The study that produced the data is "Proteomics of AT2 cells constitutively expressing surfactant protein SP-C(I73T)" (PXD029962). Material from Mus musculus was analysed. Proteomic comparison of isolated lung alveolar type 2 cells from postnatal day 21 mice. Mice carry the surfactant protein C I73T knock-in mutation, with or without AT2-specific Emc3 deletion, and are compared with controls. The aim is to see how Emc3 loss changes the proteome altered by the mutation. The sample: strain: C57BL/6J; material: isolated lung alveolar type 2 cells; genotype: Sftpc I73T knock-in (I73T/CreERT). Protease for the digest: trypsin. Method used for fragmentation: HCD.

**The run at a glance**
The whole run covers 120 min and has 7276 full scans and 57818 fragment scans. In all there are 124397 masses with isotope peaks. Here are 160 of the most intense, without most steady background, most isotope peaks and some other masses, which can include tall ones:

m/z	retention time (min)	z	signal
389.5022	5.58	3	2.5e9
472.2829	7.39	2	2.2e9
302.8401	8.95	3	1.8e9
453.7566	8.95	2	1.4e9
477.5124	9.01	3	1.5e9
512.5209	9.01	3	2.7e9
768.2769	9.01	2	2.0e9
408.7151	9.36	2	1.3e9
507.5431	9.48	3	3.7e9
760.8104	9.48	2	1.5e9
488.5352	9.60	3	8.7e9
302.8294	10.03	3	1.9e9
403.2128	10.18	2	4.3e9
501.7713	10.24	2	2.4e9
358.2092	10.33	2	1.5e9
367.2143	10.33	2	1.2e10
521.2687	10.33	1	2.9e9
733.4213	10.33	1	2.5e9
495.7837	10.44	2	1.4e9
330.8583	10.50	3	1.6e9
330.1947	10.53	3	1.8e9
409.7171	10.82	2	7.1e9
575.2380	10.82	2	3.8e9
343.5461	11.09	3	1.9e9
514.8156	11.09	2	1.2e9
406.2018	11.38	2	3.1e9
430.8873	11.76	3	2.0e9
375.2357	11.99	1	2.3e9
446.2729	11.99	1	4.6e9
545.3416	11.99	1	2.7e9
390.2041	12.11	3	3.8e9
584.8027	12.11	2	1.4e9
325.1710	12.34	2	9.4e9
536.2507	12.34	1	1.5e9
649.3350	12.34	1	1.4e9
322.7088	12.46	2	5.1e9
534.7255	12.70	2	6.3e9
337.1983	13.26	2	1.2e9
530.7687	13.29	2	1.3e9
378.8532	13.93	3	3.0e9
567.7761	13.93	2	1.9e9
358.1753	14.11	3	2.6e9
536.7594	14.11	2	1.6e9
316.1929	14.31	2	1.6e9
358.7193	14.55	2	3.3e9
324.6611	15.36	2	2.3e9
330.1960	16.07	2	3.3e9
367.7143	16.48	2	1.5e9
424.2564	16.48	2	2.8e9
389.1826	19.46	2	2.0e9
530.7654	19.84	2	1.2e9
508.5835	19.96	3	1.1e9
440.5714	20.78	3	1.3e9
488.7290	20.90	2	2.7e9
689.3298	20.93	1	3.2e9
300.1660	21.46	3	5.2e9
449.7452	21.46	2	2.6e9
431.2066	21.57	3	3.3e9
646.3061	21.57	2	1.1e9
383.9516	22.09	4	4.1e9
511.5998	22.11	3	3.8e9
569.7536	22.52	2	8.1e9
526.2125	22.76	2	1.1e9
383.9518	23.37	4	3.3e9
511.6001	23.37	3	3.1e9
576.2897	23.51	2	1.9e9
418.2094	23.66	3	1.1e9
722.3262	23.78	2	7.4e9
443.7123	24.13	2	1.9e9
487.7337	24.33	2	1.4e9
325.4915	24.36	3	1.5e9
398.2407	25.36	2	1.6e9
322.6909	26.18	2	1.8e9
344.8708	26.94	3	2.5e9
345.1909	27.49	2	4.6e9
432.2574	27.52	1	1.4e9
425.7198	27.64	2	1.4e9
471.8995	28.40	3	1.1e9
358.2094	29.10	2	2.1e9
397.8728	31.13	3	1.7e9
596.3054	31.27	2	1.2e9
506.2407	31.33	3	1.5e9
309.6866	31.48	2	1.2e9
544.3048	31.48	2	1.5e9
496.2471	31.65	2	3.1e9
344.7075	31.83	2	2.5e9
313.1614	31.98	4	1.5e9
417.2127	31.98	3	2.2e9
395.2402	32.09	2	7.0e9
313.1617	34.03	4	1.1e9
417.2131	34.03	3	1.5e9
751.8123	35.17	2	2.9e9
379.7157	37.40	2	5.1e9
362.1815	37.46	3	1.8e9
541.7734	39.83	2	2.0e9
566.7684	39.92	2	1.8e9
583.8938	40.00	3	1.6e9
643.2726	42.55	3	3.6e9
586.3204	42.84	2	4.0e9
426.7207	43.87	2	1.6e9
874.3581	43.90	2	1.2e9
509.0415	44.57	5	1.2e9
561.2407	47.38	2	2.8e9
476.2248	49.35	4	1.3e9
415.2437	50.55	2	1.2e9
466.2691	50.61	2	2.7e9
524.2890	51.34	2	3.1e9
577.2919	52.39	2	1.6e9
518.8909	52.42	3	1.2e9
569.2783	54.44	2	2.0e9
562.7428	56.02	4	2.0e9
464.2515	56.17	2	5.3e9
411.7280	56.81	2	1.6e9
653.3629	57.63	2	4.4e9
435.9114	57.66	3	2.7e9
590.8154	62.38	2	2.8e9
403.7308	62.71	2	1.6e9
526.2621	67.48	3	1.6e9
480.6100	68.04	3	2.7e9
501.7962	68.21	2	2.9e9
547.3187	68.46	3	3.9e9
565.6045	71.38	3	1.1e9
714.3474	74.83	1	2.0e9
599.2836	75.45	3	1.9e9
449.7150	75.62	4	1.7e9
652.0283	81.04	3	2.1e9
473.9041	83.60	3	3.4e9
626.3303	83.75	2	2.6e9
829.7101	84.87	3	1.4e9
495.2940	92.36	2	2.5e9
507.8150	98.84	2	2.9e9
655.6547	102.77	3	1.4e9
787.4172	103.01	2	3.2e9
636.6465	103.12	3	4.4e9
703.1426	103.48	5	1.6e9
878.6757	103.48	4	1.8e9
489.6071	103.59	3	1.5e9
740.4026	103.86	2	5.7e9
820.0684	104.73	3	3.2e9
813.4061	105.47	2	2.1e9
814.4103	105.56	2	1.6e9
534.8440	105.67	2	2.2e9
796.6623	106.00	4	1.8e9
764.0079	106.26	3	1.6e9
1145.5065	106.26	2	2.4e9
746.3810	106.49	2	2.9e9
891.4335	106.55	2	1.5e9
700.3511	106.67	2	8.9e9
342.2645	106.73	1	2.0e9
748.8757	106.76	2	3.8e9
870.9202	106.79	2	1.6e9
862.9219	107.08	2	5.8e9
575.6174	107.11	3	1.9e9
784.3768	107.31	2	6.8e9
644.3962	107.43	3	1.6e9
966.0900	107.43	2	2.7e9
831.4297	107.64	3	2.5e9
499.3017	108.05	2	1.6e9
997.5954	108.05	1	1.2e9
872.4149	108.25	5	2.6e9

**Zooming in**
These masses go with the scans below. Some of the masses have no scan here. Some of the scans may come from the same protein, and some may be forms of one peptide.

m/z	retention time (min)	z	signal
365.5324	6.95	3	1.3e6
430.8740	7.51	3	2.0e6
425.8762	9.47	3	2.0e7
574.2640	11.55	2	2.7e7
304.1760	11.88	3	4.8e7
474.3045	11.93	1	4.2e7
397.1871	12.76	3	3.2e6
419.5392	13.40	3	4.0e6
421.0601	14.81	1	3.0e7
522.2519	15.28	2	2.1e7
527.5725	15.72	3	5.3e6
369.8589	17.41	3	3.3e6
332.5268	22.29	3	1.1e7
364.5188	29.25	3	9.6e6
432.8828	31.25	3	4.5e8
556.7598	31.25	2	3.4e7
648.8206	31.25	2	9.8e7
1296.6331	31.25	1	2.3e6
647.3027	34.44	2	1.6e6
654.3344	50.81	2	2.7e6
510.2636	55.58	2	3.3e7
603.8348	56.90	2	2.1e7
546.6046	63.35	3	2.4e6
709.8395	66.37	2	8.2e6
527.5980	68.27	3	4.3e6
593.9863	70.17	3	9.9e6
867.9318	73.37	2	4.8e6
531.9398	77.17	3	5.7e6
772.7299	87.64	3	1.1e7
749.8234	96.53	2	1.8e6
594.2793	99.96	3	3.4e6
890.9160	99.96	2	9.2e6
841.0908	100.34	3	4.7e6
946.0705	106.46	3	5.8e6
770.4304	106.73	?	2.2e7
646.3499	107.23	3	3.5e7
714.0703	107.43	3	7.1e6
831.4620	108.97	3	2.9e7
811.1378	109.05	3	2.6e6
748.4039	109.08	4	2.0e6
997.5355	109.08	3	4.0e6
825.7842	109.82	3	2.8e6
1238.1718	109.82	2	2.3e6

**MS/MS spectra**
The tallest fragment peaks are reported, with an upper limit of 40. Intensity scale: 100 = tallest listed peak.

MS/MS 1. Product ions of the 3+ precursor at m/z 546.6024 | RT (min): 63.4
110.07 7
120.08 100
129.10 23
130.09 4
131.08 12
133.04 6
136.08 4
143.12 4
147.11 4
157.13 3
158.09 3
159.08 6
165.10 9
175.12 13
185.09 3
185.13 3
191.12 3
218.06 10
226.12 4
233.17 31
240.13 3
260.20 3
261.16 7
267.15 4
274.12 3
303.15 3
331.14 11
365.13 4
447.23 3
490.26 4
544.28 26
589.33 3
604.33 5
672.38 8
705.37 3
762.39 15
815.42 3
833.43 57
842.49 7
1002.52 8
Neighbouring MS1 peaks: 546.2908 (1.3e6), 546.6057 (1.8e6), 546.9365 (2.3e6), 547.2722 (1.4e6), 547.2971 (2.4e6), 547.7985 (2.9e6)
Candidate sequences:
1. SAFC(cam)GIC(cam)GLKPTGNR: confident, 99%
Source protein: Fatty-acid amide hydrolase 1 (Faah, O08914)
Peak annotations: 120.08: imm(F), 544.28: y5, 175.12: y1, 131.08: a2, 331.14: internal C(cam)GI, 218.06: internal C(cam)G, 672.38: y6, 1002.52: y9, 842.49: y8, 133.04: imm(C(cam)), 159.08: b2, 365.13: internal FC(cam)G, 447.23: y4, 158.09: y1-NH3

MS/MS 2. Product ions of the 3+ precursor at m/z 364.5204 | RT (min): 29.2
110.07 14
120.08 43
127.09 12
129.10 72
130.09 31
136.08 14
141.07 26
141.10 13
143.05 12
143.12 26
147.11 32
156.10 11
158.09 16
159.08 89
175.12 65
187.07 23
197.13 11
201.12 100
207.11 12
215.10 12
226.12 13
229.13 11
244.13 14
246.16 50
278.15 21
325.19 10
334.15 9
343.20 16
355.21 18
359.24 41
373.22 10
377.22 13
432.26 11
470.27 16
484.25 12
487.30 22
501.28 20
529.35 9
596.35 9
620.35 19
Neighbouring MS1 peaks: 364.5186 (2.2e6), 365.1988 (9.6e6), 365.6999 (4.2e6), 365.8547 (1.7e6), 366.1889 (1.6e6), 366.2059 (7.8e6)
Candidate sequences:
1. DADAVDKVMK: confident, 99%
Source protein: Protein S100 (S100a1, Q91V77)
Peak annotations: 159.08: a2, 129.10: y1-H2O, 147.11: y1, 130.09: y1-NH3, 187.07: b2, 278.15: y2, 620.35: y5, 343.20: internal VDK, 377.22: y3

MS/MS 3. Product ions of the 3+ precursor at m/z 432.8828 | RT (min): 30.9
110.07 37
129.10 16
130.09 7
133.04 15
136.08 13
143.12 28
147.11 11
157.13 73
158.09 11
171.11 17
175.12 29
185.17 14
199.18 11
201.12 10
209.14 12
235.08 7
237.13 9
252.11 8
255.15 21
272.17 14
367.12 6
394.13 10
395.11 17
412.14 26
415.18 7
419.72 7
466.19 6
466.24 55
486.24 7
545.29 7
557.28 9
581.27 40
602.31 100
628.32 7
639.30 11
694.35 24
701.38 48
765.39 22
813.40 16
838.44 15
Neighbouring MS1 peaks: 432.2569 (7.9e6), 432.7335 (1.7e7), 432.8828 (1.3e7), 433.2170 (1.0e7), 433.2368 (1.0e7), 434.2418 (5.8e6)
Candidate sequences:
1. AIC(cam)NHVGLC(cam)PR: confident, 99%
Source protein: Pulmonary surfactant-associated protein B (Sftpb, P50405)
Peak annotations: 602.31: y5, 157.13: a2, 701.38: y6, 110.07: imm(H), 175.12: y1, 143.12: internal GL-CO, 412.14: internal C(cam)NH, 255.15: y2-NH3, 171.11: internal GL, 133.04: imm(C(cam)), 838.44: y7, 272.17: y2, 209.14: internal HV-CO, 158.09: y1-NH3, 237.13: internal HV, 252.11: internal NH, 419.72: y7 2+, 545.29: y4, 415.18: y3-NH3

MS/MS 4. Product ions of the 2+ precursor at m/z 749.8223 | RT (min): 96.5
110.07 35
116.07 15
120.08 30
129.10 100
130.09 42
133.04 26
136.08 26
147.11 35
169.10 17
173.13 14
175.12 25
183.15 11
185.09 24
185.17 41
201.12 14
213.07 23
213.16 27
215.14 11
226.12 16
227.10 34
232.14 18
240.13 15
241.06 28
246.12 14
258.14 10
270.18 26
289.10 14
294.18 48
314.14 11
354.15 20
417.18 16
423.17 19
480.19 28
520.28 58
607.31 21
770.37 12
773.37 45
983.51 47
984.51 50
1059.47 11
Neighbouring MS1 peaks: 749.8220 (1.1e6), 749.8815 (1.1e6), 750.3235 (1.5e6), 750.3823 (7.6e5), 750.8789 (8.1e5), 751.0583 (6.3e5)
Candidate sequences:
1. C(pyrocam)PLSGAC(cam)YSPEFK: likely, 75%
Source protein: Coatomer subunit alpha (Copa, Q8CIE6), if the peptide is right
Peak annotations: 129.10: y1-H2O, 520.28: y4, 294.18: y2, 130.09: y1-NH3, 147.11: y1, 120.08: imm(F), 480.19: b5-H2O, 241.06: b2, 133.04: imm(C(cam)), 136.08: imm(Y), 213.07: a2, 607.31: y5, 354.15: b3, 423.17: b4-H2O, 240.13: internal LSG-H2O, 289.10: internal GAC(cam), 770.37: y6, 314.14: internal SPE, 258.14: internal LSG

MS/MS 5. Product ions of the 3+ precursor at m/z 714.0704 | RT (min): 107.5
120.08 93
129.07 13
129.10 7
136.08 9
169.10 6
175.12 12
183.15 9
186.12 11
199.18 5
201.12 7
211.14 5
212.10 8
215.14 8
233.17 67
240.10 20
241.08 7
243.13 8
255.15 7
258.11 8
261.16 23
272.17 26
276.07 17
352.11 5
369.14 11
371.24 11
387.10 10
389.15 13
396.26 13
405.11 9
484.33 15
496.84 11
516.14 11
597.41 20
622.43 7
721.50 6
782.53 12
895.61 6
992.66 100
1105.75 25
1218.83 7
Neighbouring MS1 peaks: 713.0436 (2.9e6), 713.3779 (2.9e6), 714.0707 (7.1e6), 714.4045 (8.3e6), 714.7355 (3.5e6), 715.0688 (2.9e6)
Candidate sequences:
1. FLEQEC(cam)DILPLK(cam)LLVPR: probable, 90%
Source protein: Pulmonary surfactant-associated protein B (Sftpb, P50405)
Peak annotations: 992.66: y8, 120.08: imm(F), 233.17: a2, 272.17: y2, 1105.75: y9, 261.16: b2, 240.10: internal EQ-H2O, 597.41: y5, 276.07: internal C(cam)D, 484.33: y4, 389.15: internal C(cam)DI, 396.26: internal PLK(cam), 175.12: y1, 782.53: y6, 371.24: y3, 186.12: y3 2+, 496.84: y8 2+, 387.10: internal EC(cam)D-H2O, 183.15: internal LP-CO, 405.11: internal EC(cam)D, 215.14: internal LE-CO, 258.11: internal EQ, 243.13: internal LE, 622.43: internal PLK(cam)LL, 1218.83: y10, 255.15: y2-NH3, 895.61: y7, 721.50: internal PLK(cam)LLV, 211.14: internal LP

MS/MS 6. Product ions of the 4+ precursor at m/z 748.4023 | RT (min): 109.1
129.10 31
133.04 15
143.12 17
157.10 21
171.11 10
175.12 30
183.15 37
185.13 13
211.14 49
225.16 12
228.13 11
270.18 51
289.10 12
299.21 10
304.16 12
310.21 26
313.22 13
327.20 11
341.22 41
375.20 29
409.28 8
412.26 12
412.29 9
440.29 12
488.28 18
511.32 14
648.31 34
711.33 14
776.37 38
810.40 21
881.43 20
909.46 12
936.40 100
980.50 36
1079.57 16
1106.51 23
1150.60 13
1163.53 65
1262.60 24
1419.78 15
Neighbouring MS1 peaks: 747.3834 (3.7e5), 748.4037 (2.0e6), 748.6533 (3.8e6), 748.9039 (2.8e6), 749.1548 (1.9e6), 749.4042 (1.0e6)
Candidate sequences:
1. GVLAVAVSQVC(cam)HVVPLVVGGIC(cam)QC(cam)LAER: confident, 99%
Source protein: Pulmonary surfactant-associated protein B (Sftpb, P50405)
Peak annotations: 936.40: y7, 1163.53: y10, 270.18: b3, 211.14: internal PL, 341.22: b4, 776.37: y6, 183.15: internal PL-CO, 648.31: y5, 129.10: a2, 175.12: y1, 375.20: y3, 310.21: internal VPL, 1262.60: y11, 1106.51: y9, 157.10: b2, 488.28: y4, 143.12: internal AV-CO, 133.04: imm(C(cam)), 1419.78: b14, 511.32: b6, 185.13: internal LA, 313.22: a4, 440.29: b5, 289.10: internal C(cam)Q, 304.16: y2, 228.13: internal QV, 327.20: internal VGGI, 171.11: internal AV, 412.29: a5, 409.28: internal VVPL

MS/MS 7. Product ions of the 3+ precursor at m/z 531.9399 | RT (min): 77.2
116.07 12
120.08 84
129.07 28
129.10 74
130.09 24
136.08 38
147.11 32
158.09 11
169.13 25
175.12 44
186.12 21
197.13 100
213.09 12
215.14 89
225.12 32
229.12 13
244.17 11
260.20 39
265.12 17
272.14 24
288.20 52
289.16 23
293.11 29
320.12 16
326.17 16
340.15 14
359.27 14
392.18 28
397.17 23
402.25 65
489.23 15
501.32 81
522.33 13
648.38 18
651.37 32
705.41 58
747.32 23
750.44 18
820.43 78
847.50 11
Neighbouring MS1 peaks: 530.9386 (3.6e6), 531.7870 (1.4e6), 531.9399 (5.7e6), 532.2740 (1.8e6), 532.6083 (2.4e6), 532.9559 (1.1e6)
Candidate sequences:
1. GKETTDDPVEYVLK: confident, 99%
Source protein: Hydroxylysine kinase (Hykk, Q5U5V2)
Peak annotations: 129.10: y1-H2O, 260.20: y2, 136.08: imm(Y), 147.11: y1, 651.37: y5, 130.09: y1-NH3, 747.32: b7, 186.12: b2, 750.44: y6, 359.27: y3, 522.33: y4, 847.50: y7

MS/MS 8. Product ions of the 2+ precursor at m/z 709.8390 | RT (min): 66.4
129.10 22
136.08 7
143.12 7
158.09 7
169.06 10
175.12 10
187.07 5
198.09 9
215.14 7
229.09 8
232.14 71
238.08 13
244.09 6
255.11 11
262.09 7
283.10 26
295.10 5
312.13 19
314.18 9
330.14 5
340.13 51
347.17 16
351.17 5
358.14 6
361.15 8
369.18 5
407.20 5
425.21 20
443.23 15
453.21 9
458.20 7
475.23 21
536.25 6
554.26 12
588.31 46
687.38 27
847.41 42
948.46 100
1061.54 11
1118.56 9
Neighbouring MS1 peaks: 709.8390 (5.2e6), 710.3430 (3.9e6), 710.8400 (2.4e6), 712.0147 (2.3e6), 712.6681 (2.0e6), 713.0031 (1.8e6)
Candidate sequences:
1. EGGGGITC(cam)VLQDGR: confident, 99%
Source protein: Oxygen-dependent coproporphyrinogen-III oxidase, mitochondrial (Cpox, P36552)
Peak annotations: 948.46: y8, 232.14: y2, 340.13: b5-H2O, 588.31: y5, 847.41: y7, 687.38: y6, 283.10: b4-H2O, 475.23: y4, 347.17: y3, 554.26: b7-H2O, 1061.54: y9, 175.12: y1, 169.06: b2-H2O, 453.21: b6-H2O, 1118.56: y10, 361.15: internal TC(cam)V, 229.09: internal GGGG, 262.09: internal TC(cam), 158.09: y1-NH3, 215.14: internal IT, 458.20: y4-NH3, 244.09: b3, 358.14: b5, 330.14: y3-NH3, 187.07: b2

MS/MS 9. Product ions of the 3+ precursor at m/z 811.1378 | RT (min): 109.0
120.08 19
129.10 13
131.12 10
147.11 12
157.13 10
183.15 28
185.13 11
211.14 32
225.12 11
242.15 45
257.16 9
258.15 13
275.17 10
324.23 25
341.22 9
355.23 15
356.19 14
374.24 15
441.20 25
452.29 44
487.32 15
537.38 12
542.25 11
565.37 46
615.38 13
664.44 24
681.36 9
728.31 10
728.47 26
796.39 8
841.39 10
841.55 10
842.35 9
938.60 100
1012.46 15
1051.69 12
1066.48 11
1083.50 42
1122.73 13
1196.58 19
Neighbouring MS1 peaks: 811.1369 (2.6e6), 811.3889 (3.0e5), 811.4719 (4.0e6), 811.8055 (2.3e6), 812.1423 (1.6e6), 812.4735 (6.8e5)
Candidate sequences:
1. LQNPDLDSEALLALPLLQLVQK: confident, 99%
Source protein: Fatty-acid amide hydrolase 1 (Faah, O08914)
Peak annotations: 938.60: y8, 565.37: internal PLLQL, 242.15: b2, 452.29: internal PLLQ, 1083.50: b10, 211.14: internal LP, 183.15: internal LP-CO, 728.47: y6, 441.20: internal PDLD, 324.23: internal LPL, 664.44: internal PLLQLV, 1196.58: b11, 487.32: y4, 355.23: internal LLQ, 1012.46: b9, 374.24: y3, 356.19: b3, 258.15: y2-NH3, 615.38: y5, 1122.73: y10, 129.10: y1-H2O, 1051.69: y9, 147.11: y1, 1066.48: b10-NH3, 185.13: internal AL, 225.12: b2-NH3, 157.13: internal AL-CO, 841.55: y7, 275.17: y2, 257.16: y2-H2O, 681.36: b6, 341.22: internal QLV, 796.39: b7

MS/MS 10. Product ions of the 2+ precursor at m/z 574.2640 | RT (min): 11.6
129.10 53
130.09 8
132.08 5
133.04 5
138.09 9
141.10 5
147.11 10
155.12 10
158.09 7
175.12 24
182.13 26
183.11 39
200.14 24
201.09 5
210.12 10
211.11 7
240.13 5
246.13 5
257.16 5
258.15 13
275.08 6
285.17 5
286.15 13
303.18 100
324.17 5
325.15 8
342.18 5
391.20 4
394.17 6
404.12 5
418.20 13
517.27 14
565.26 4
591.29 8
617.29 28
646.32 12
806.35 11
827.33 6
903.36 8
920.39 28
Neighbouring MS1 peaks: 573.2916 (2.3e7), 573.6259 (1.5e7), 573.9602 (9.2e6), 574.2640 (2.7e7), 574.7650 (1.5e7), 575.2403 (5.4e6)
Candidate sequences:
1. QVNC(cam)EVDQR: confident, 99%
Source protein: Acetyl-CoA carboxylase 1 (Acaca, Q5SWU9)
Peak annotations: 303.18: y2, 920.39: y7, 175.12: y1, 200.14: a2, 517.27: y4, 418.20: y3, 286.15: y2-NH3, 646.32: y5, 806.35: y6, 210.12: b2-H2O, 903.36: y7-NH3, 325.15: b3-NH3, 211.11: b2-NH3, 158.09: y1-NH3, 827.33: b7-H2O, 275.08: internal NC(cam), 404.12: internal NC(cam)E, 285.17: y2-H2O, 324.17: b3-H2O, 342.18: b3, 133.04: imm(C(cam)), 565.26: precursor-H2O 2+

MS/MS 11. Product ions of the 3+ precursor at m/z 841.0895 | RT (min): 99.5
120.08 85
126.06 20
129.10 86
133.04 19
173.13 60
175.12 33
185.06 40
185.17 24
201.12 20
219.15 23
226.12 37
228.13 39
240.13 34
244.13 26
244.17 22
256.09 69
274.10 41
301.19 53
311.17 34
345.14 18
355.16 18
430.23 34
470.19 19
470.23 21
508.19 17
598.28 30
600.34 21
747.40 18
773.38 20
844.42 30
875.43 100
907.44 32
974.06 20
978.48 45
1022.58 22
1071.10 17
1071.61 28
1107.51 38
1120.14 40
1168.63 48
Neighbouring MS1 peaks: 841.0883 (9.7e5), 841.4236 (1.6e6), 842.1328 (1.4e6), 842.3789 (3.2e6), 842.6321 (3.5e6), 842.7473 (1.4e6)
Candidate sequences:
1. INNAC(cam)FEAVVVTNTIPQEDKMK: possible, 60%
Source protein: Ribose-phosphate pyrophosphokinase 1 (Prps1, Q9D7G0), if the peptide is right
Peak annotations: 875.43: y7, 129.10: y1-H2O, 120.08: imm(F), 228.13: b2, 133.04: imm(C(cam))

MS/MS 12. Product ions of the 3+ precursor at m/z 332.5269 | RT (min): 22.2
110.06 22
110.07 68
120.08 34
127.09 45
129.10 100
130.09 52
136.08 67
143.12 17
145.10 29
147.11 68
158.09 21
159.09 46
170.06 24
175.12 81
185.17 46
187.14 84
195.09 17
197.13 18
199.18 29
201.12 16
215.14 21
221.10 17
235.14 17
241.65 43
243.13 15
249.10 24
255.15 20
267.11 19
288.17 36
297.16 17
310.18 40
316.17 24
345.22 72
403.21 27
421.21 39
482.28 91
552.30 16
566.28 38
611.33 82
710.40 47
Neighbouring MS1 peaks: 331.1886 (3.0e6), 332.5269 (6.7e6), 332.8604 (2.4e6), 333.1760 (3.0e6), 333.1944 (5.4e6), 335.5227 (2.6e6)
Candidate sequences:
1. ATLVEHGIR: confident, 99%
Source protein: Acetyl-CoA carboxylase 1 (Acaca, Q5SWU9)
Peak annotations: 482.28: y4, 611.33: y5, 175.12: y1, 345.22: y3, 110.07: imm(H), 710.40: y6, 241.65: y4 2+, 145.10: a2, 158.09: y1-NH3, 297.16: y5-H2O 2+

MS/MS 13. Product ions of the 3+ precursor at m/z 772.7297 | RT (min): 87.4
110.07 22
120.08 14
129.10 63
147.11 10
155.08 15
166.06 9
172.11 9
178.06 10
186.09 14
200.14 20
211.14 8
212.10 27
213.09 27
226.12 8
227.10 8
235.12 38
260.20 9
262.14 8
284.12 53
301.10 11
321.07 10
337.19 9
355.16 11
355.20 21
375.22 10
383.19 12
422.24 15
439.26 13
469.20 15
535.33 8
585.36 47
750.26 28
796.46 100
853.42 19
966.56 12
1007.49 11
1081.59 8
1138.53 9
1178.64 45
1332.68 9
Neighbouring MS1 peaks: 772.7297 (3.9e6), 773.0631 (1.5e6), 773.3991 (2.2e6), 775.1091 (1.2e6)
Candidate sequences:
1. GQAKPEQNPGMPDAVPNPLLDK: confident, 99%
Source protein: Pulmonary surfactant-associated protein B (Sftpb, P50405)
Peak annotations: 796.46: y7, 129.10: y1-H2O, 284.12: internal PDA, 585.36: y5, 1178.64: y11, 355.20: internal KPE, 853.42: b8, 422.24: internal PNPL, 469.20: internal PEQN, 186.09: b2, 439.26: internal PLLD, 966.56: y9, 383.19: internal PDAV, 355.16: internal PEQ, 1007.49: b10, 147.11: y1, 375.22: y3, 1138.53: b11, 337.19: internal KPE-H2O, 262.14: y2, 535.33: internal PNPLL, 1081.59: y10

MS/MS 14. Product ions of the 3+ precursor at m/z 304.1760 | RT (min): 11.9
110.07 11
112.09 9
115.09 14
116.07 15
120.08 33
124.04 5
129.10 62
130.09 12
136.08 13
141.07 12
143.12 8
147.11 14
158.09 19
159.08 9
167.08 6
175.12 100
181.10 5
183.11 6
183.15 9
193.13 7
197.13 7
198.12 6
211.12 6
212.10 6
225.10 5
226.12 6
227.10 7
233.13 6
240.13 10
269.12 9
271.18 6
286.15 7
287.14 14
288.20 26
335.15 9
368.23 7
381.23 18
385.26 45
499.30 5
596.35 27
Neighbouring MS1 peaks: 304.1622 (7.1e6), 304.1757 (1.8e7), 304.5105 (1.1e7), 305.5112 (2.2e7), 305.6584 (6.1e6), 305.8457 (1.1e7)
Candidate sequences:
1. GEKPNPLR: confident, 99%
Source protein: Platelet-activating factor acetylhydrolase IB subunit alpha2 (Pafah1b2, Q61206)
Peak annotations: 175.12: y1, 385.26: y3, 596.35: y5, 288.20: y2, 158.09: y1-NH3, 159.08: a2, 112.09: imm(R-NH3), 368.23: y3-NH3, 193.13: y3 2+, 271.18: y2-NH3, 212.10: internal PN, 499.30: y4

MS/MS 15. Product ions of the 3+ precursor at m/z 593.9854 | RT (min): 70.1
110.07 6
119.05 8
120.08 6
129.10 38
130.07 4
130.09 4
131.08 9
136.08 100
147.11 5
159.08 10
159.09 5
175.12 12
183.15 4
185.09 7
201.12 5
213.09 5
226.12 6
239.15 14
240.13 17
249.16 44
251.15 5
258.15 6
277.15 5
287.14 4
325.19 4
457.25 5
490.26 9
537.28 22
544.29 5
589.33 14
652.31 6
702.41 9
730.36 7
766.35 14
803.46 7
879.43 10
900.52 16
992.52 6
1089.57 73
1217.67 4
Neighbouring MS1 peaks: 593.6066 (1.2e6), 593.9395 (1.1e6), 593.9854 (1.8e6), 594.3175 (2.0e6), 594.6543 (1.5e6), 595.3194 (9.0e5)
Candidate sequences:
1. YLSAQKPLLNDSQFR: confident, 99%
Source protein: Carnitine O-palmitoyltransferase 2, mitochondrial (Cpt2, P52825)
Peak annotations: 136.08: imm(Y), 1089.57: y9, 249.16: a2, 537.28: y4, 766.35: y6, 175.12: y1, 159.08: internal SA, 879.43: y7, 131.08: internal SA-CO, 992.52: y8, 652.31: y5, 120.08: imm(F), 277.15: b2, 201.12: internal LS, 1217.67: y10, 287.14: internal SAQ

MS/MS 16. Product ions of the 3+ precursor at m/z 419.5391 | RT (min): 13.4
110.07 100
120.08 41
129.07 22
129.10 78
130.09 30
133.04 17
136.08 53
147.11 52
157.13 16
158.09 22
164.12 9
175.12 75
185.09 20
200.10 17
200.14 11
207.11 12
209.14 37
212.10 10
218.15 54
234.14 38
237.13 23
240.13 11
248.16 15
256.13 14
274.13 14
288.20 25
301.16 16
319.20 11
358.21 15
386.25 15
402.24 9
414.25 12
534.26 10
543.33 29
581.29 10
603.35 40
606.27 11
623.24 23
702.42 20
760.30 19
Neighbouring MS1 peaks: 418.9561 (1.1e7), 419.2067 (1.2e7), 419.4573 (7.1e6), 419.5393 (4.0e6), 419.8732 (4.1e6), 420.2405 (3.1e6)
Candidate sequences:
1. LAQALHQC(cam)C(cam)R: probable, 90%
Source protein: Receptor-interacting serine/threonine-protein kinase 1 (Ripk1, Q60855)
Peak annotations: 110.07: imm(H), 175.12: y1, 623.24: y4, 158.09: y1-NH3, 760.30: y5, 133.04: imm(C(cam)), 157.13: a2

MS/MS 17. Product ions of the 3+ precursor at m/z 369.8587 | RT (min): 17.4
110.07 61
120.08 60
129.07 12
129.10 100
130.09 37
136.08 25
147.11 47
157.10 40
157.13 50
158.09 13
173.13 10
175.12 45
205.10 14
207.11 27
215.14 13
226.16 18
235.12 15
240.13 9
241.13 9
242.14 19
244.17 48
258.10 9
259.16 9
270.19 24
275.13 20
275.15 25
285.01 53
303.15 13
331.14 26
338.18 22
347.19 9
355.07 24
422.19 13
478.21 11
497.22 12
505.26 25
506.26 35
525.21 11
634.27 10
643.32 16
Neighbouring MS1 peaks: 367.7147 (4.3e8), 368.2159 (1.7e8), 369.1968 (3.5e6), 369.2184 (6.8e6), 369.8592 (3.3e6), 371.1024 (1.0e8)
Candidate sequences:
1. ALEEFHHPK: probable, 85%
Source protein: Hydroxylysine kinase (Hykk, Q5U5V2)
Peak annotations: 129.10: y1-H2O, 110.07: imm(H), 120.08: imm(F), 157.13: a2, 244.17: y2, 147.11: y1, 130.09: y1-NH3, 226.16: y2-H2O, 422.19: internal FHH

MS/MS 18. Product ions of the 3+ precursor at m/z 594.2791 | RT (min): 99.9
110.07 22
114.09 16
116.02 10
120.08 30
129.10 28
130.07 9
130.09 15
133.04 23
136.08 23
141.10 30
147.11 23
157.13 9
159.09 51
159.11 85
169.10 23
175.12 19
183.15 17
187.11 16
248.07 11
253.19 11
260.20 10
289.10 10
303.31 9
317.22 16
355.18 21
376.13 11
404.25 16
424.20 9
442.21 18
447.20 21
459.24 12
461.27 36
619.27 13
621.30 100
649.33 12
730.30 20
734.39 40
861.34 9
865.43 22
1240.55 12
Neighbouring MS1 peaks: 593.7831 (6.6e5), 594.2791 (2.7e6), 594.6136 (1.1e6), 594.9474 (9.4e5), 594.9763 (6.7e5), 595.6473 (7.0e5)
Candidate sequences:
1. SVPAWSC(cam)QMIC(cam)GSGLK: confident, 99%
Source protein: Acetyl-CoA acetyltransferase, cytosolic (Acat2, Q8CAY6)
Peak annotations: 621.30: y6, 159.11: y3 2+, 159.09: imm(W), 734.39: y7, 461.27: y5, 129.10: y1-H2O, 169.10: b2-H2O, 147.11: y1, 133.04: imm(C(cam)), 865.43: y8, 355.18: internal PAW, 730.30: internal PAWSC(cam)Q, 442.21: internal PAWS, 404.25: y4, 317.22: y3, 187.11: b2, 130.09: y1-NH3, 1240.55: y11, 248.07: internal SC(cam), 376.13: internal SC(cam)Q, 260.20: y2, 289.10: internal C(cam)Q

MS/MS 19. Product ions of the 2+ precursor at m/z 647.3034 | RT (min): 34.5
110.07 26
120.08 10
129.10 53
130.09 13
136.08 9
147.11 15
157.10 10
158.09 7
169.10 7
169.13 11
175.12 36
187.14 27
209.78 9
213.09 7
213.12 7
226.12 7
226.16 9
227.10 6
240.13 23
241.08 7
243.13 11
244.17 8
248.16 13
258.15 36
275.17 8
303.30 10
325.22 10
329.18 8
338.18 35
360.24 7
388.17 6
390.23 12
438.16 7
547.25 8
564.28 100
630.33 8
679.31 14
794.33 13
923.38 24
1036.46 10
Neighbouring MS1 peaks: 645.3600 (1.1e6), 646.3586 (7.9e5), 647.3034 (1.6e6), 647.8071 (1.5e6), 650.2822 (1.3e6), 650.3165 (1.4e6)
Candidate sequences:
1. VGTIEDDPEYR: confident, 99%
Source protein: UPF3 regulator of nonsense transcripts homolog B (yeast) (Upf3b, Q3ULL6)
Peak annotations: 564.28: y4, 129.10: a2, 175.12: y1, 258.15: b3, 338.18: y2, 923.38: y7, 240.13: b3-H2O, 679.31: y5, 794.33: y6, 243.13: internal IE, 1036.46: y8, 157.10: b2, 136.08: imm(Y), 547.25: y4-NH3, 213.09: internal DP, 158.09: y1-NH3, 227.10: internal PE

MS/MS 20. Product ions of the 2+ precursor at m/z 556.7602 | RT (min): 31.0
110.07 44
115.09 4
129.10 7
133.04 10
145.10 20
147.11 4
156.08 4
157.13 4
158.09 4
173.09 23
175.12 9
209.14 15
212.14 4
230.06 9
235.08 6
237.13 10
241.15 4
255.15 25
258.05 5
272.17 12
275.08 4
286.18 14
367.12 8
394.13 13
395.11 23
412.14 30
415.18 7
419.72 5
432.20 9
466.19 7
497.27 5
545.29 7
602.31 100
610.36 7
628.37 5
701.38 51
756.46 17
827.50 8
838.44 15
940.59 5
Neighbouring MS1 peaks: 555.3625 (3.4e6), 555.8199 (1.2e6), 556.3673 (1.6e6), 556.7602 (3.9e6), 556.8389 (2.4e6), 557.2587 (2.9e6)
Relative to scan 3, this peptide measures about 184.12 Da lighter. The two peak together, so the shorter may have broken off the longer in the ion source. The peaks in common include that scan's y1, y2, y4, y5, y6, y7 and y7 2+.
Candidate sequences:
1. C(cam)NHVGLC(cam)PR: confident, 99%
Source protein: Pulmonary surfactant-associated protein B (Sftpb, P50405)
Peak annotations: 602.31: y5, 701.38: y6, 110.07: imm(H), 412.14: b3, 255.15: y2-NH3, 395.11: b3-NH3, 209.14: internal HV-CO, 838.44: y7, 394.13: b3-H2O, 272.17: y2, 133.04: a1, 237.13: internal HV, 432.20: y3, 175.12: y1, 415.18: y3-NH3, 545.29: y4, 419.72: y7 2+, 258.05: b2-NH3, 158.09: y1-NH3, 275.08: b2

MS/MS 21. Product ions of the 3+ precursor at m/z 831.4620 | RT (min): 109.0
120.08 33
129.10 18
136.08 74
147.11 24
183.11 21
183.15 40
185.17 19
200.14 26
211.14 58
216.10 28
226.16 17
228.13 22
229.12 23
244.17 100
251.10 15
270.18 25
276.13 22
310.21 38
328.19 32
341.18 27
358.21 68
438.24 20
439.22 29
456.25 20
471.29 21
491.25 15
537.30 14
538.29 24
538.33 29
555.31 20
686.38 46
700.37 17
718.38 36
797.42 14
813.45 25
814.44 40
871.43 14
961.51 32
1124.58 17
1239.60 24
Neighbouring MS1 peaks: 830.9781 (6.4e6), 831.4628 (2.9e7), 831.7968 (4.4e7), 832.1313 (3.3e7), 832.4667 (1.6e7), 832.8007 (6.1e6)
Candidate sequences:
1. QVLDVYLPLVIDYFQSQINPK: probable, 90%
Source protein: Pulmonary surfactant-associated protein B (Sftpb, P50405)
Peak annotations: 244.17: y2, 136.08: imm(Y), 358.21: y3, 211.14: internal LP, 686.38: y6, 183.15: internal LP-CO, 814.44: y7, 310.21: internal PLV, 718.38: b6, 120.08: imm(F), 961.51: y8, 328.19: internal VLD, 439.22: b4-NH3, 538.33: internal PLVID, 216.10: internal QS, 341.18: y3-NH3, 200.14: a2, 813.45: b7-H2O, 1239.60: y10, 538.29: b5-NH3, 147.11: y1, 229.12: internal LD, 228.13: b2, 276.13: internal FQ, 471.29: y4, 555.31: b5, 456.25: b4, 438.24: b4-H2O, 129.10: y1-H2O, 1124.58: y9, 700.37: b6-H2O, 226.16: y2-H2O, 491.25: internal LDVY, 797.42: y7-NH3, 537.30: b5-H2O

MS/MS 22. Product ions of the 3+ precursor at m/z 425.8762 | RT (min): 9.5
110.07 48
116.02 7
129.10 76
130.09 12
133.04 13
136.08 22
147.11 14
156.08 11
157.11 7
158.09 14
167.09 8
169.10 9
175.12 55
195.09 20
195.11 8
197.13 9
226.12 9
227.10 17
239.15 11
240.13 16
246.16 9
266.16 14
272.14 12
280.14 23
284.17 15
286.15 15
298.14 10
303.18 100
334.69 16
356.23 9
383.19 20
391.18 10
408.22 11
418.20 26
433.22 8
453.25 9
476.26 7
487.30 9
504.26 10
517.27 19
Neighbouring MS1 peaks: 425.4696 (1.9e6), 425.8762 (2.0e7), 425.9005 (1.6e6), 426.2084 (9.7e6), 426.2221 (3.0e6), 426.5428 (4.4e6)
Relative to scan 10, the neutral mass is about 128.09 Da heavier. The peaks in common include that scan's y1, y2, y3 and y4.
Candidate sequences:
1. KQVNC(cam)EVDQR: confident, 99%
Source protein: Acetyl-CoA carboxylase 1 (Acaca, Q5SWU9)
Peak annotations: 303.18: y2, 175.12: y1, 418.20: y3, 517.27: y4, 240.13: b2-NH3, 286.15: y2-NH3, 158.09: y1-NH3, 133.04: imm(C(cam)), 239.15: b2-H2O, 356.23: b3, 453.25: b4-NH3, 157.11: y1-H2O

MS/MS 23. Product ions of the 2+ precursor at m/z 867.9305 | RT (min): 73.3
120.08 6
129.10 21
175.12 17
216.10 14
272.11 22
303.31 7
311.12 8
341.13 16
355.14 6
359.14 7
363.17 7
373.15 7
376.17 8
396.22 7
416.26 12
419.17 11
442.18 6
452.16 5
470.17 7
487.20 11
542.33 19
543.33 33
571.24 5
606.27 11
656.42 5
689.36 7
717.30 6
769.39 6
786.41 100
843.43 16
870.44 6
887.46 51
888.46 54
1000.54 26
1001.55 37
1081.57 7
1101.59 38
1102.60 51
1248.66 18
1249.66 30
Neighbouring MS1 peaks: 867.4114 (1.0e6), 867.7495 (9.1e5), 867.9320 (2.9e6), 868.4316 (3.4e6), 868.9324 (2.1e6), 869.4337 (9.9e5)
Candidate sequences:
1. C(pyrocam)KSQFTITPGSEQIR: likely, 75%
Source protein: Aconitate hydratase, mitochondrial (Aco2, Q99KI0), if the peptide is right
Peak annotations: 786.41: y7, 888.46: y8 isotope, 887.46: y8, 1102.60: y10 isotope, 1101.59: y10, 1000.54: y9, 272.11: b2, 1248.66: y11, 175.12: y1, 341.13: b3-H2O, 216.10: internal SQ, 416.26: y3, 487.20: b4, 363.17: internal SQF, 359.14: b3, 689.36: y6, 470.17: b4-NH3, 769.39: y7-NH3, 717.30: b6-H2O, 120.08: imm(F), 870.44: y8-NH3

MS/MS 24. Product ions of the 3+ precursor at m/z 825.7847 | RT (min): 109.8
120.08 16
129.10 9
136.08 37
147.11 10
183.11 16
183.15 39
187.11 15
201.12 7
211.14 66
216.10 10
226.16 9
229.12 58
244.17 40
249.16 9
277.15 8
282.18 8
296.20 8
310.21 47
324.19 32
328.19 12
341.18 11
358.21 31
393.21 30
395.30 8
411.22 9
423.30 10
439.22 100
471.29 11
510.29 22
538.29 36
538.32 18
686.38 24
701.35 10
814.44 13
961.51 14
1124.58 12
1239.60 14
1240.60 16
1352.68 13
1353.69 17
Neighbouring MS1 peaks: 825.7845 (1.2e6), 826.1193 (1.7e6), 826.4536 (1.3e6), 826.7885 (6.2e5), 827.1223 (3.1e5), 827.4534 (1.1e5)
Compared with scan 21, this peptide measures about 17.03 Da lighter. Shared peaks include that scan's y1, y2, y3, y4, y6, y8, y9 and y10. Shifted by that mass: that scan's b4 to 439.22, b5 to 538.29, b6 to 701.35.
Candidate sequences:
1. (pyro)-QVLDVYLPLVIDYFQSQINPK: probable, 90%
Source protein: Pulmonary surfactant-associated protein B (Sftpb, P50405)
Peak annotations: 439.22: b4, 211.14: internal LP, 229.12: internal LD, 310.21: internal PLV, 244.17: y2, 183.15: internal LP-CO, 136.08: imm(Y), 538.29: b5, 324.19: b3, 358.21: y3, 686.38: y6, 510.29: a5, 538.32: internal PLVID, 1353.69: y11 isotope, 120.08: imm(F), 183.11: a2, 1240.60: y10 isotope, 961.51: y8, 1239.60: y10, 814.44: b7, 1352.68: y11, 328.19: internal VLD, 1124.58: y9, 341.18: y3-NH3, 471.29: y4, 423.30: internal LPLV, 147.11: y1, 216.10: internal QS, 701.35: b6, 249.16: internal YL-CO, 226.16: y2-H2O, 129.10: y1-H2O, 411.22: a4, 296.20: a3, 277.15: internal YL, 201.12: internal LD-CO

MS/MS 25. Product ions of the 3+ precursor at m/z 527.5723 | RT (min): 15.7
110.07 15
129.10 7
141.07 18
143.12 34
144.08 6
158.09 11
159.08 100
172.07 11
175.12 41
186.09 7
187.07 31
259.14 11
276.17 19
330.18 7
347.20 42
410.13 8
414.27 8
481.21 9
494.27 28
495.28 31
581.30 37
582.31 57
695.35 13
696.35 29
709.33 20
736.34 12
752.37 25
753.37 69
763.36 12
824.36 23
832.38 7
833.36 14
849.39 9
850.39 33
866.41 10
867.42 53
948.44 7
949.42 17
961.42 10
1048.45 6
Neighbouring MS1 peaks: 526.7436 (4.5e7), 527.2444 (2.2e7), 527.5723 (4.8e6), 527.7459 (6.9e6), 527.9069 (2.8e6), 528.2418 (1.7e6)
Candidate sequences:
1. GLSSSTSHDSSC(cam)SLR: probable, 90%
Source protein: SUN domain-containing protein 1 (Sun1, Q9D666)
Peak annotations: 175.12: y1, 143.12: a2, 824.36: y7, 709.33: y6, 110.07: imm(H), 158.09: y1-NH3, 961.42: y8, 481.21: y8 2+, 1048.45: y9

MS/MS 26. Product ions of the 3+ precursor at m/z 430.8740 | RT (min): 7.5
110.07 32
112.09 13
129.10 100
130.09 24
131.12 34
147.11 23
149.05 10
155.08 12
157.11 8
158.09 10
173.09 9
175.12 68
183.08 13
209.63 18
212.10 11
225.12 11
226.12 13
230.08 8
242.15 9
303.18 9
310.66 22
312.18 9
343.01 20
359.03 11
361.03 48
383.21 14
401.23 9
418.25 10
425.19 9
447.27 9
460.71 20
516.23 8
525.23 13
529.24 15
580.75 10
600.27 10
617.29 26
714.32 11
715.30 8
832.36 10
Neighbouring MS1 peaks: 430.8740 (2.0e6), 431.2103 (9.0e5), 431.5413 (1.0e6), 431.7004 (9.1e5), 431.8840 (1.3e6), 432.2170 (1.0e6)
Candidate sequences:
1. LQEAGGDSDSRR: confident, 99%
Source protein: Nephrocystin-4 (Nphp4, P59240)
Peak annotations: 175.12: y1, 310.66: y5 2+, 460.71: y9 2+, 209.63: y3 2+, 112.09: imm(R-NH3), 525.23: y10 2+, 225.12: b2-NH3, 158.09: y1-NH3, 832.36: y8-NH3, 418.25: y3, 580.75: y11-NH3 2+, 242.15: b2, 425.19: y8 2+, 401.23: y3-NH3, 157.11: y1-H2O, 230.08: internal GGD, 516.23: y10-H2O 2+

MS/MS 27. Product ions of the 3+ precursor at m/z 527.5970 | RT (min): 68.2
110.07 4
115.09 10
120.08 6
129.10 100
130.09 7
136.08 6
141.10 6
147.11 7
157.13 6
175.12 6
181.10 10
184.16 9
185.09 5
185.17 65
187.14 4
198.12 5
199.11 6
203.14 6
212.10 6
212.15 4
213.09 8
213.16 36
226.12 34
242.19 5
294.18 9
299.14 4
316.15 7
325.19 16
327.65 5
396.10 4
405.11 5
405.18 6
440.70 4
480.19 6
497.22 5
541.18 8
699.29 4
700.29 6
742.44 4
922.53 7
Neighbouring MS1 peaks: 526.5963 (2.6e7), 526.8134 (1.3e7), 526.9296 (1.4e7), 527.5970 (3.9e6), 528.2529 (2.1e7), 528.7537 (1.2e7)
Candidate sequences: no reliable match

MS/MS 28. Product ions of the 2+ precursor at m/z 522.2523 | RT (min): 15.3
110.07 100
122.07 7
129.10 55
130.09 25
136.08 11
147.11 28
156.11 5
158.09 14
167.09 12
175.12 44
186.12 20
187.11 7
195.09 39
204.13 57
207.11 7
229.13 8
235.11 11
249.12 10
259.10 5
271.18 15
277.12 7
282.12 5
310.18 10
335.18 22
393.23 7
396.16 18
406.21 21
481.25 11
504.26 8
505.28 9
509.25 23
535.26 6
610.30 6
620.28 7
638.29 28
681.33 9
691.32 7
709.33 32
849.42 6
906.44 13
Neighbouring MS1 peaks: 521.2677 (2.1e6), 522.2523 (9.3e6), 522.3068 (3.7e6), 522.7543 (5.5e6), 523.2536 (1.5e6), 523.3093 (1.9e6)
Candidate sequences:
1. HGSNLEAMGK: confident, 99%
Source protein: Acetyl-CoA acetyltransferase, cytosolic (Acat2, Q8CAY6)
Peak annotations: 110.07: imm(H), 204.13: y2, 129.10: y1-H2O, 195.09: b2, 709.33: b7, 147.11: y1, 638.29: b6, 130.09: y1-NH3, 509.25: b5, 335.18: y3, 406.21: y4, 186.12: y2-H2O, 396.16: b4, 906.44: y9, 167.09: a2, 481.25: a5, 681.33: a7, 187.11: y2-NH3, 620.28: b6-H2O, 691.32: b7-H2O, 535.26: y5, 610.30: a6, 849.42: y8, 259.10: internal GSN, 282.12: b3

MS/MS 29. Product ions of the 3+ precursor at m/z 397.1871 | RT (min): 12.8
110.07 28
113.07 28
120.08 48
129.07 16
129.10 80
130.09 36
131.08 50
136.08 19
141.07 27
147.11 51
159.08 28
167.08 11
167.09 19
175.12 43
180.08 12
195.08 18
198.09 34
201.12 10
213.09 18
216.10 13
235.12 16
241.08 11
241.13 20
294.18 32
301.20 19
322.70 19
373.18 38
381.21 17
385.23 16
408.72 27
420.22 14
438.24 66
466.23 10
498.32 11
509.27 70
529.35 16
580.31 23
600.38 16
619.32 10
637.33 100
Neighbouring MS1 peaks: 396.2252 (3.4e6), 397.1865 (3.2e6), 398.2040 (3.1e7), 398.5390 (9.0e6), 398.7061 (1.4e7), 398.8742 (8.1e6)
Candidate sequences:
1. EEDGDELARR: probable, 90%
Source protein: Oxygen-dependent coproporphyrinogen-III oxidase, mitochondrial (Cpox, P36552)
Peak annotations: 175.12: y1, 408.72: y7 2+, 322.70: y5 2+, 385.23: y3-NH3, 498.32: y4-NH3, 241.08: b2-H2O, 466.23: y8 2+

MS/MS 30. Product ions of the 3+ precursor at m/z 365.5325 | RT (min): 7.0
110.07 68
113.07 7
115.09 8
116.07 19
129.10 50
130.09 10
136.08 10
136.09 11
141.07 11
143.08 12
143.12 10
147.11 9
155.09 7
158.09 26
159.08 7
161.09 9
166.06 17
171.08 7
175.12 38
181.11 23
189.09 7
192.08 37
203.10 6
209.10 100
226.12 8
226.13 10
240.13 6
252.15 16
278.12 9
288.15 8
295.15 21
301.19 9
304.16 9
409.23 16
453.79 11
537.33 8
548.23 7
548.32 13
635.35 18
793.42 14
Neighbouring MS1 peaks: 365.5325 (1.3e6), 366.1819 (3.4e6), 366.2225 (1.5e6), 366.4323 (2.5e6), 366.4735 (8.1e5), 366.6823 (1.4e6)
Candidate sequences:
1. ISTGTSSSAKR: probable, 90%
Source protein: Cytospin-A (Specc1l, Q2KN98)
Peak annotations: 175.12: y1, 158.09: y1-NH3, 635.35: y6, 793.42: y8, 548.32: y5

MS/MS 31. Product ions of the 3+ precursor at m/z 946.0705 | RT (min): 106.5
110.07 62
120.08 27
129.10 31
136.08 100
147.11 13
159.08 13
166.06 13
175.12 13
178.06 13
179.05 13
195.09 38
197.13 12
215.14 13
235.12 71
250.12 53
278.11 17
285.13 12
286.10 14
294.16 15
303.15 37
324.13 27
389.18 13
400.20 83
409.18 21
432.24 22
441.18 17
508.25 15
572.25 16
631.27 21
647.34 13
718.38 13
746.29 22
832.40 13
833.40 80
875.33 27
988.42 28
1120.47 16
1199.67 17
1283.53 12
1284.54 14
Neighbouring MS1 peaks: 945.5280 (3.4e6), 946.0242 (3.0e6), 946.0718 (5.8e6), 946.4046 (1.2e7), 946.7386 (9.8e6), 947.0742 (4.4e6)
Candidate sequences:
1. NYYESHLGSSYITDSMLEDC(cam)APHF: probable, 90%
Source protein: Glycerophosphodiester phosphodiesterase 1 (Gde1, Q9JL56)
Peak annotations: 136.08: imm(Y), 400.20: y3, 235.12: internal PH, 110.07: imm(H), 250.12: a2, 303.15: y2, 988.42: y8, 120.08: imm(F), 875.33: y7, 746.29: y6, 631.27: y5, 278.11: b2, 441.18: b3, 1120.47: b10-H2O, 1284.54: b11-H2O isotope, 215.14: internal IT, 285.13: y2-H2O, 1283.53: b11-H2O, 197.13: internal IT-H2O

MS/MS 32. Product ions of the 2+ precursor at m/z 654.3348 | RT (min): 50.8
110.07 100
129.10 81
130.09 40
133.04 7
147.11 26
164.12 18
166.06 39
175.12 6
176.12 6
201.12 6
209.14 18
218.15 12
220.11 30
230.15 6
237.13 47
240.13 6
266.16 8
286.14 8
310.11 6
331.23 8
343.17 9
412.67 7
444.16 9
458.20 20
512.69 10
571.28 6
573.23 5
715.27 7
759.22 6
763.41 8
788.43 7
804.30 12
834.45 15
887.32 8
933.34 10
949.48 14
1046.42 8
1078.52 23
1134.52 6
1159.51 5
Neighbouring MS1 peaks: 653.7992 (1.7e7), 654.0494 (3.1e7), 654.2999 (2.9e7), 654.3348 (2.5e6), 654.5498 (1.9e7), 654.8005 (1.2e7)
Candidate sequences:
1. TKEDAFQEAIR: probable, 90%
Source protein: Pulmonary surfactant-associated protein B (Sftpb, P50405)
Peak annotations: 1078.52: y9, 834.45: y7, 949.48: y8, 763.41: y6, 175.12: y1, 230.15: b2

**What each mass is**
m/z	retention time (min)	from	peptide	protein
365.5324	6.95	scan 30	ISTGTSSSAKR	Specc1l
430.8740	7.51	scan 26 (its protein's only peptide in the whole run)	LQEAGGDSDSRR	Nphp4 (rests on one peptide)
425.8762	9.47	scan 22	KQVNC(cam)EVDQR	Acaca
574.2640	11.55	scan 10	QVNC(cam)EVDQR	Acaca
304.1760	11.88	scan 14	GEKPNPLR	Pafah1b2
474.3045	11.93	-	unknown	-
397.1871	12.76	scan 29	EEDGDELARR	Cpox
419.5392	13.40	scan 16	LAQALHQC(cam)C(cam)R	Ripk1
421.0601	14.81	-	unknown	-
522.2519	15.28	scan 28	HGSNLEAMGK	Acat2
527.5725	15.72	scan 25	GLSSSTSHDSSC(cam)SLR	Sun1
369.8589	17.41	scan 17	ALEEFHHPK	Hykk
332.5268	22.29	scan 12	ATLVEHGIR	Acaca
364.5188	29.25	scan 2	DADAVDKVMK	S100a1
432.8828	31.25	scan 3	AIC(cam)NHVGLC(cam)PR	Sftpb
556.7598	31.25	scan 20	C(cam)NHVGLC(cam)PR	Sftpb
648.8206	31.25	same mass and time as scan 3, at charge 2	AIC(cam)NHVGLC(cam)PR	Sftpb
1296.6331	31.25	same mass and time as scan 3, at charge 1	AIC(cam)NHVGLC(cam)PR	Sftpb
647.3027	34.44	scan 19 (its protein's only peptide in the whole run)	VGTIEDDPEYR	Upf3b (rests on one peptide)
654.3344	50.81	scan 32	TKEDAFQEAIR	Sftpb
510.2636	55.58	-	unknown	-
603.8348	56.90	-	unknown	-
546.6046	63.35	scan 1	SAFC(cam)GIC(cam)GLKPTGNR	Faah
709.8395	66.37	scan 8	EGGGGITC(cam)VLQDGR	Cpox
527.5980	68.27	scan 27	unknown	-
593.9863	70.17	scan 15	YLSAQKPLLNDSQFR	Cpt2
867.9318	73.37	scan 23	C(pyrocam)KSQFTITPGSEQIR (uncertain)	Aco2, if the peptide is right
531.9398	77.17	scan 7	GKETTDDPVEYVLK	Hykk
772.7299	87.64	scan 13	GQAKPEQNPGMPDAVPNPLLDK	Sftpb
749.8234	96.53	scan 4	C(pyrocam)PLSGAC(cam)YSPEFK (uncertain)	Copa, if the peptide is right
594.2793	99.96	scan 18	SVPAWSC(cam)QMIC(cam)GSGLK	Acat2
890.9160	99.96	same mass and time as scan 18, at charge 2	SVPAWSC(cam)QMIC(cam)GSGLK	Acat2
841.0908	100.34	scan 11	INNAC(cam)FEAVVVTNTIPQEDKMK (uncertain)	Prps1, if the peptide is right
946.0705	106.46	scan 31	NYYESHLGSSYITDSMLEDC(cam)APHF	Gde1
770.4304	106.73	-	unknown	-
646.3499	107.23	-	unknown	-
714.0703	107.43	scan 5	FLEQEC(cam)DILPLK(cam)LLVPR	Sftpb
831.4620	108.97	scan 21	QVLDVYLPLVIDYFQSQINPK	Sftpb
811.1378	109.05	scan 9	LQNPDLDSEALLALPLLQLVQK	Faah
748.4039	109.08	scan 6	GVLAVAVSQVC(cam)HVVPLVVGGIC(cam)QC(cam)LAER	Sftpb
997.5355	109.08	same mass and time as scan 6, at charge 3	GVLAVAVSQVC(cam)HVVPLVVGGIC(cam)QC(cam)LAER	Sftpb
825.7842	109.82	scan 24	(pyro)-QVLDVYLPLVIDYFQSQINPK	Sftpb
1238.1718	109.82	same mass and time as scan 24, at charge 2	(pyro)-QVLDVYLPLVIDYFQSQINPK	Sftpb

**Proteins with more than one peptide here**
- Scans 1 and 9: 2 peptides of Fatty-acid amide hydrolase 1 (Faah, O08914). These scans cover residues 64-85 and 246-260 of its 579 residues.
- Scans 3, 5, 6, 13, 20, 21, 24 and 32: 7 peptides of Pulmonary surfactant-associated protein B (Sftpb, P50405). These scans cover residues 82-92, 94-110, 113-166 and 216-243 of its 377 residues.
- Scans 7 and 17: 2 peptides of Hydroxylysine kinase (Hykk, Q5U5V2). These scans cover residues 55-68 and 160-168 of its 376 residues.
- Scans 8 and 29: 2 peptides of Oxygen-dependent coproporphyrinogen-III oxidase, mitochondrial (Cpox, P36552). These scans cover residues 106-115 and 174-187 of its 443 residues.
- Scans 10, 12 and 22: 3 peptides of Acetyl-CoA carboxylase 1 (Acaca, Q5SWU9). These scans cover residues 1316-1324 and 1337-1346 of its 2345 residues.
- Scans 18 and 28: 2 peptides of Acetyl-CoA acetyltransferase, cytosolic (Acat2, Q8CAY6). These scans cover residues 82-97 and 224-233 of its 397 residues.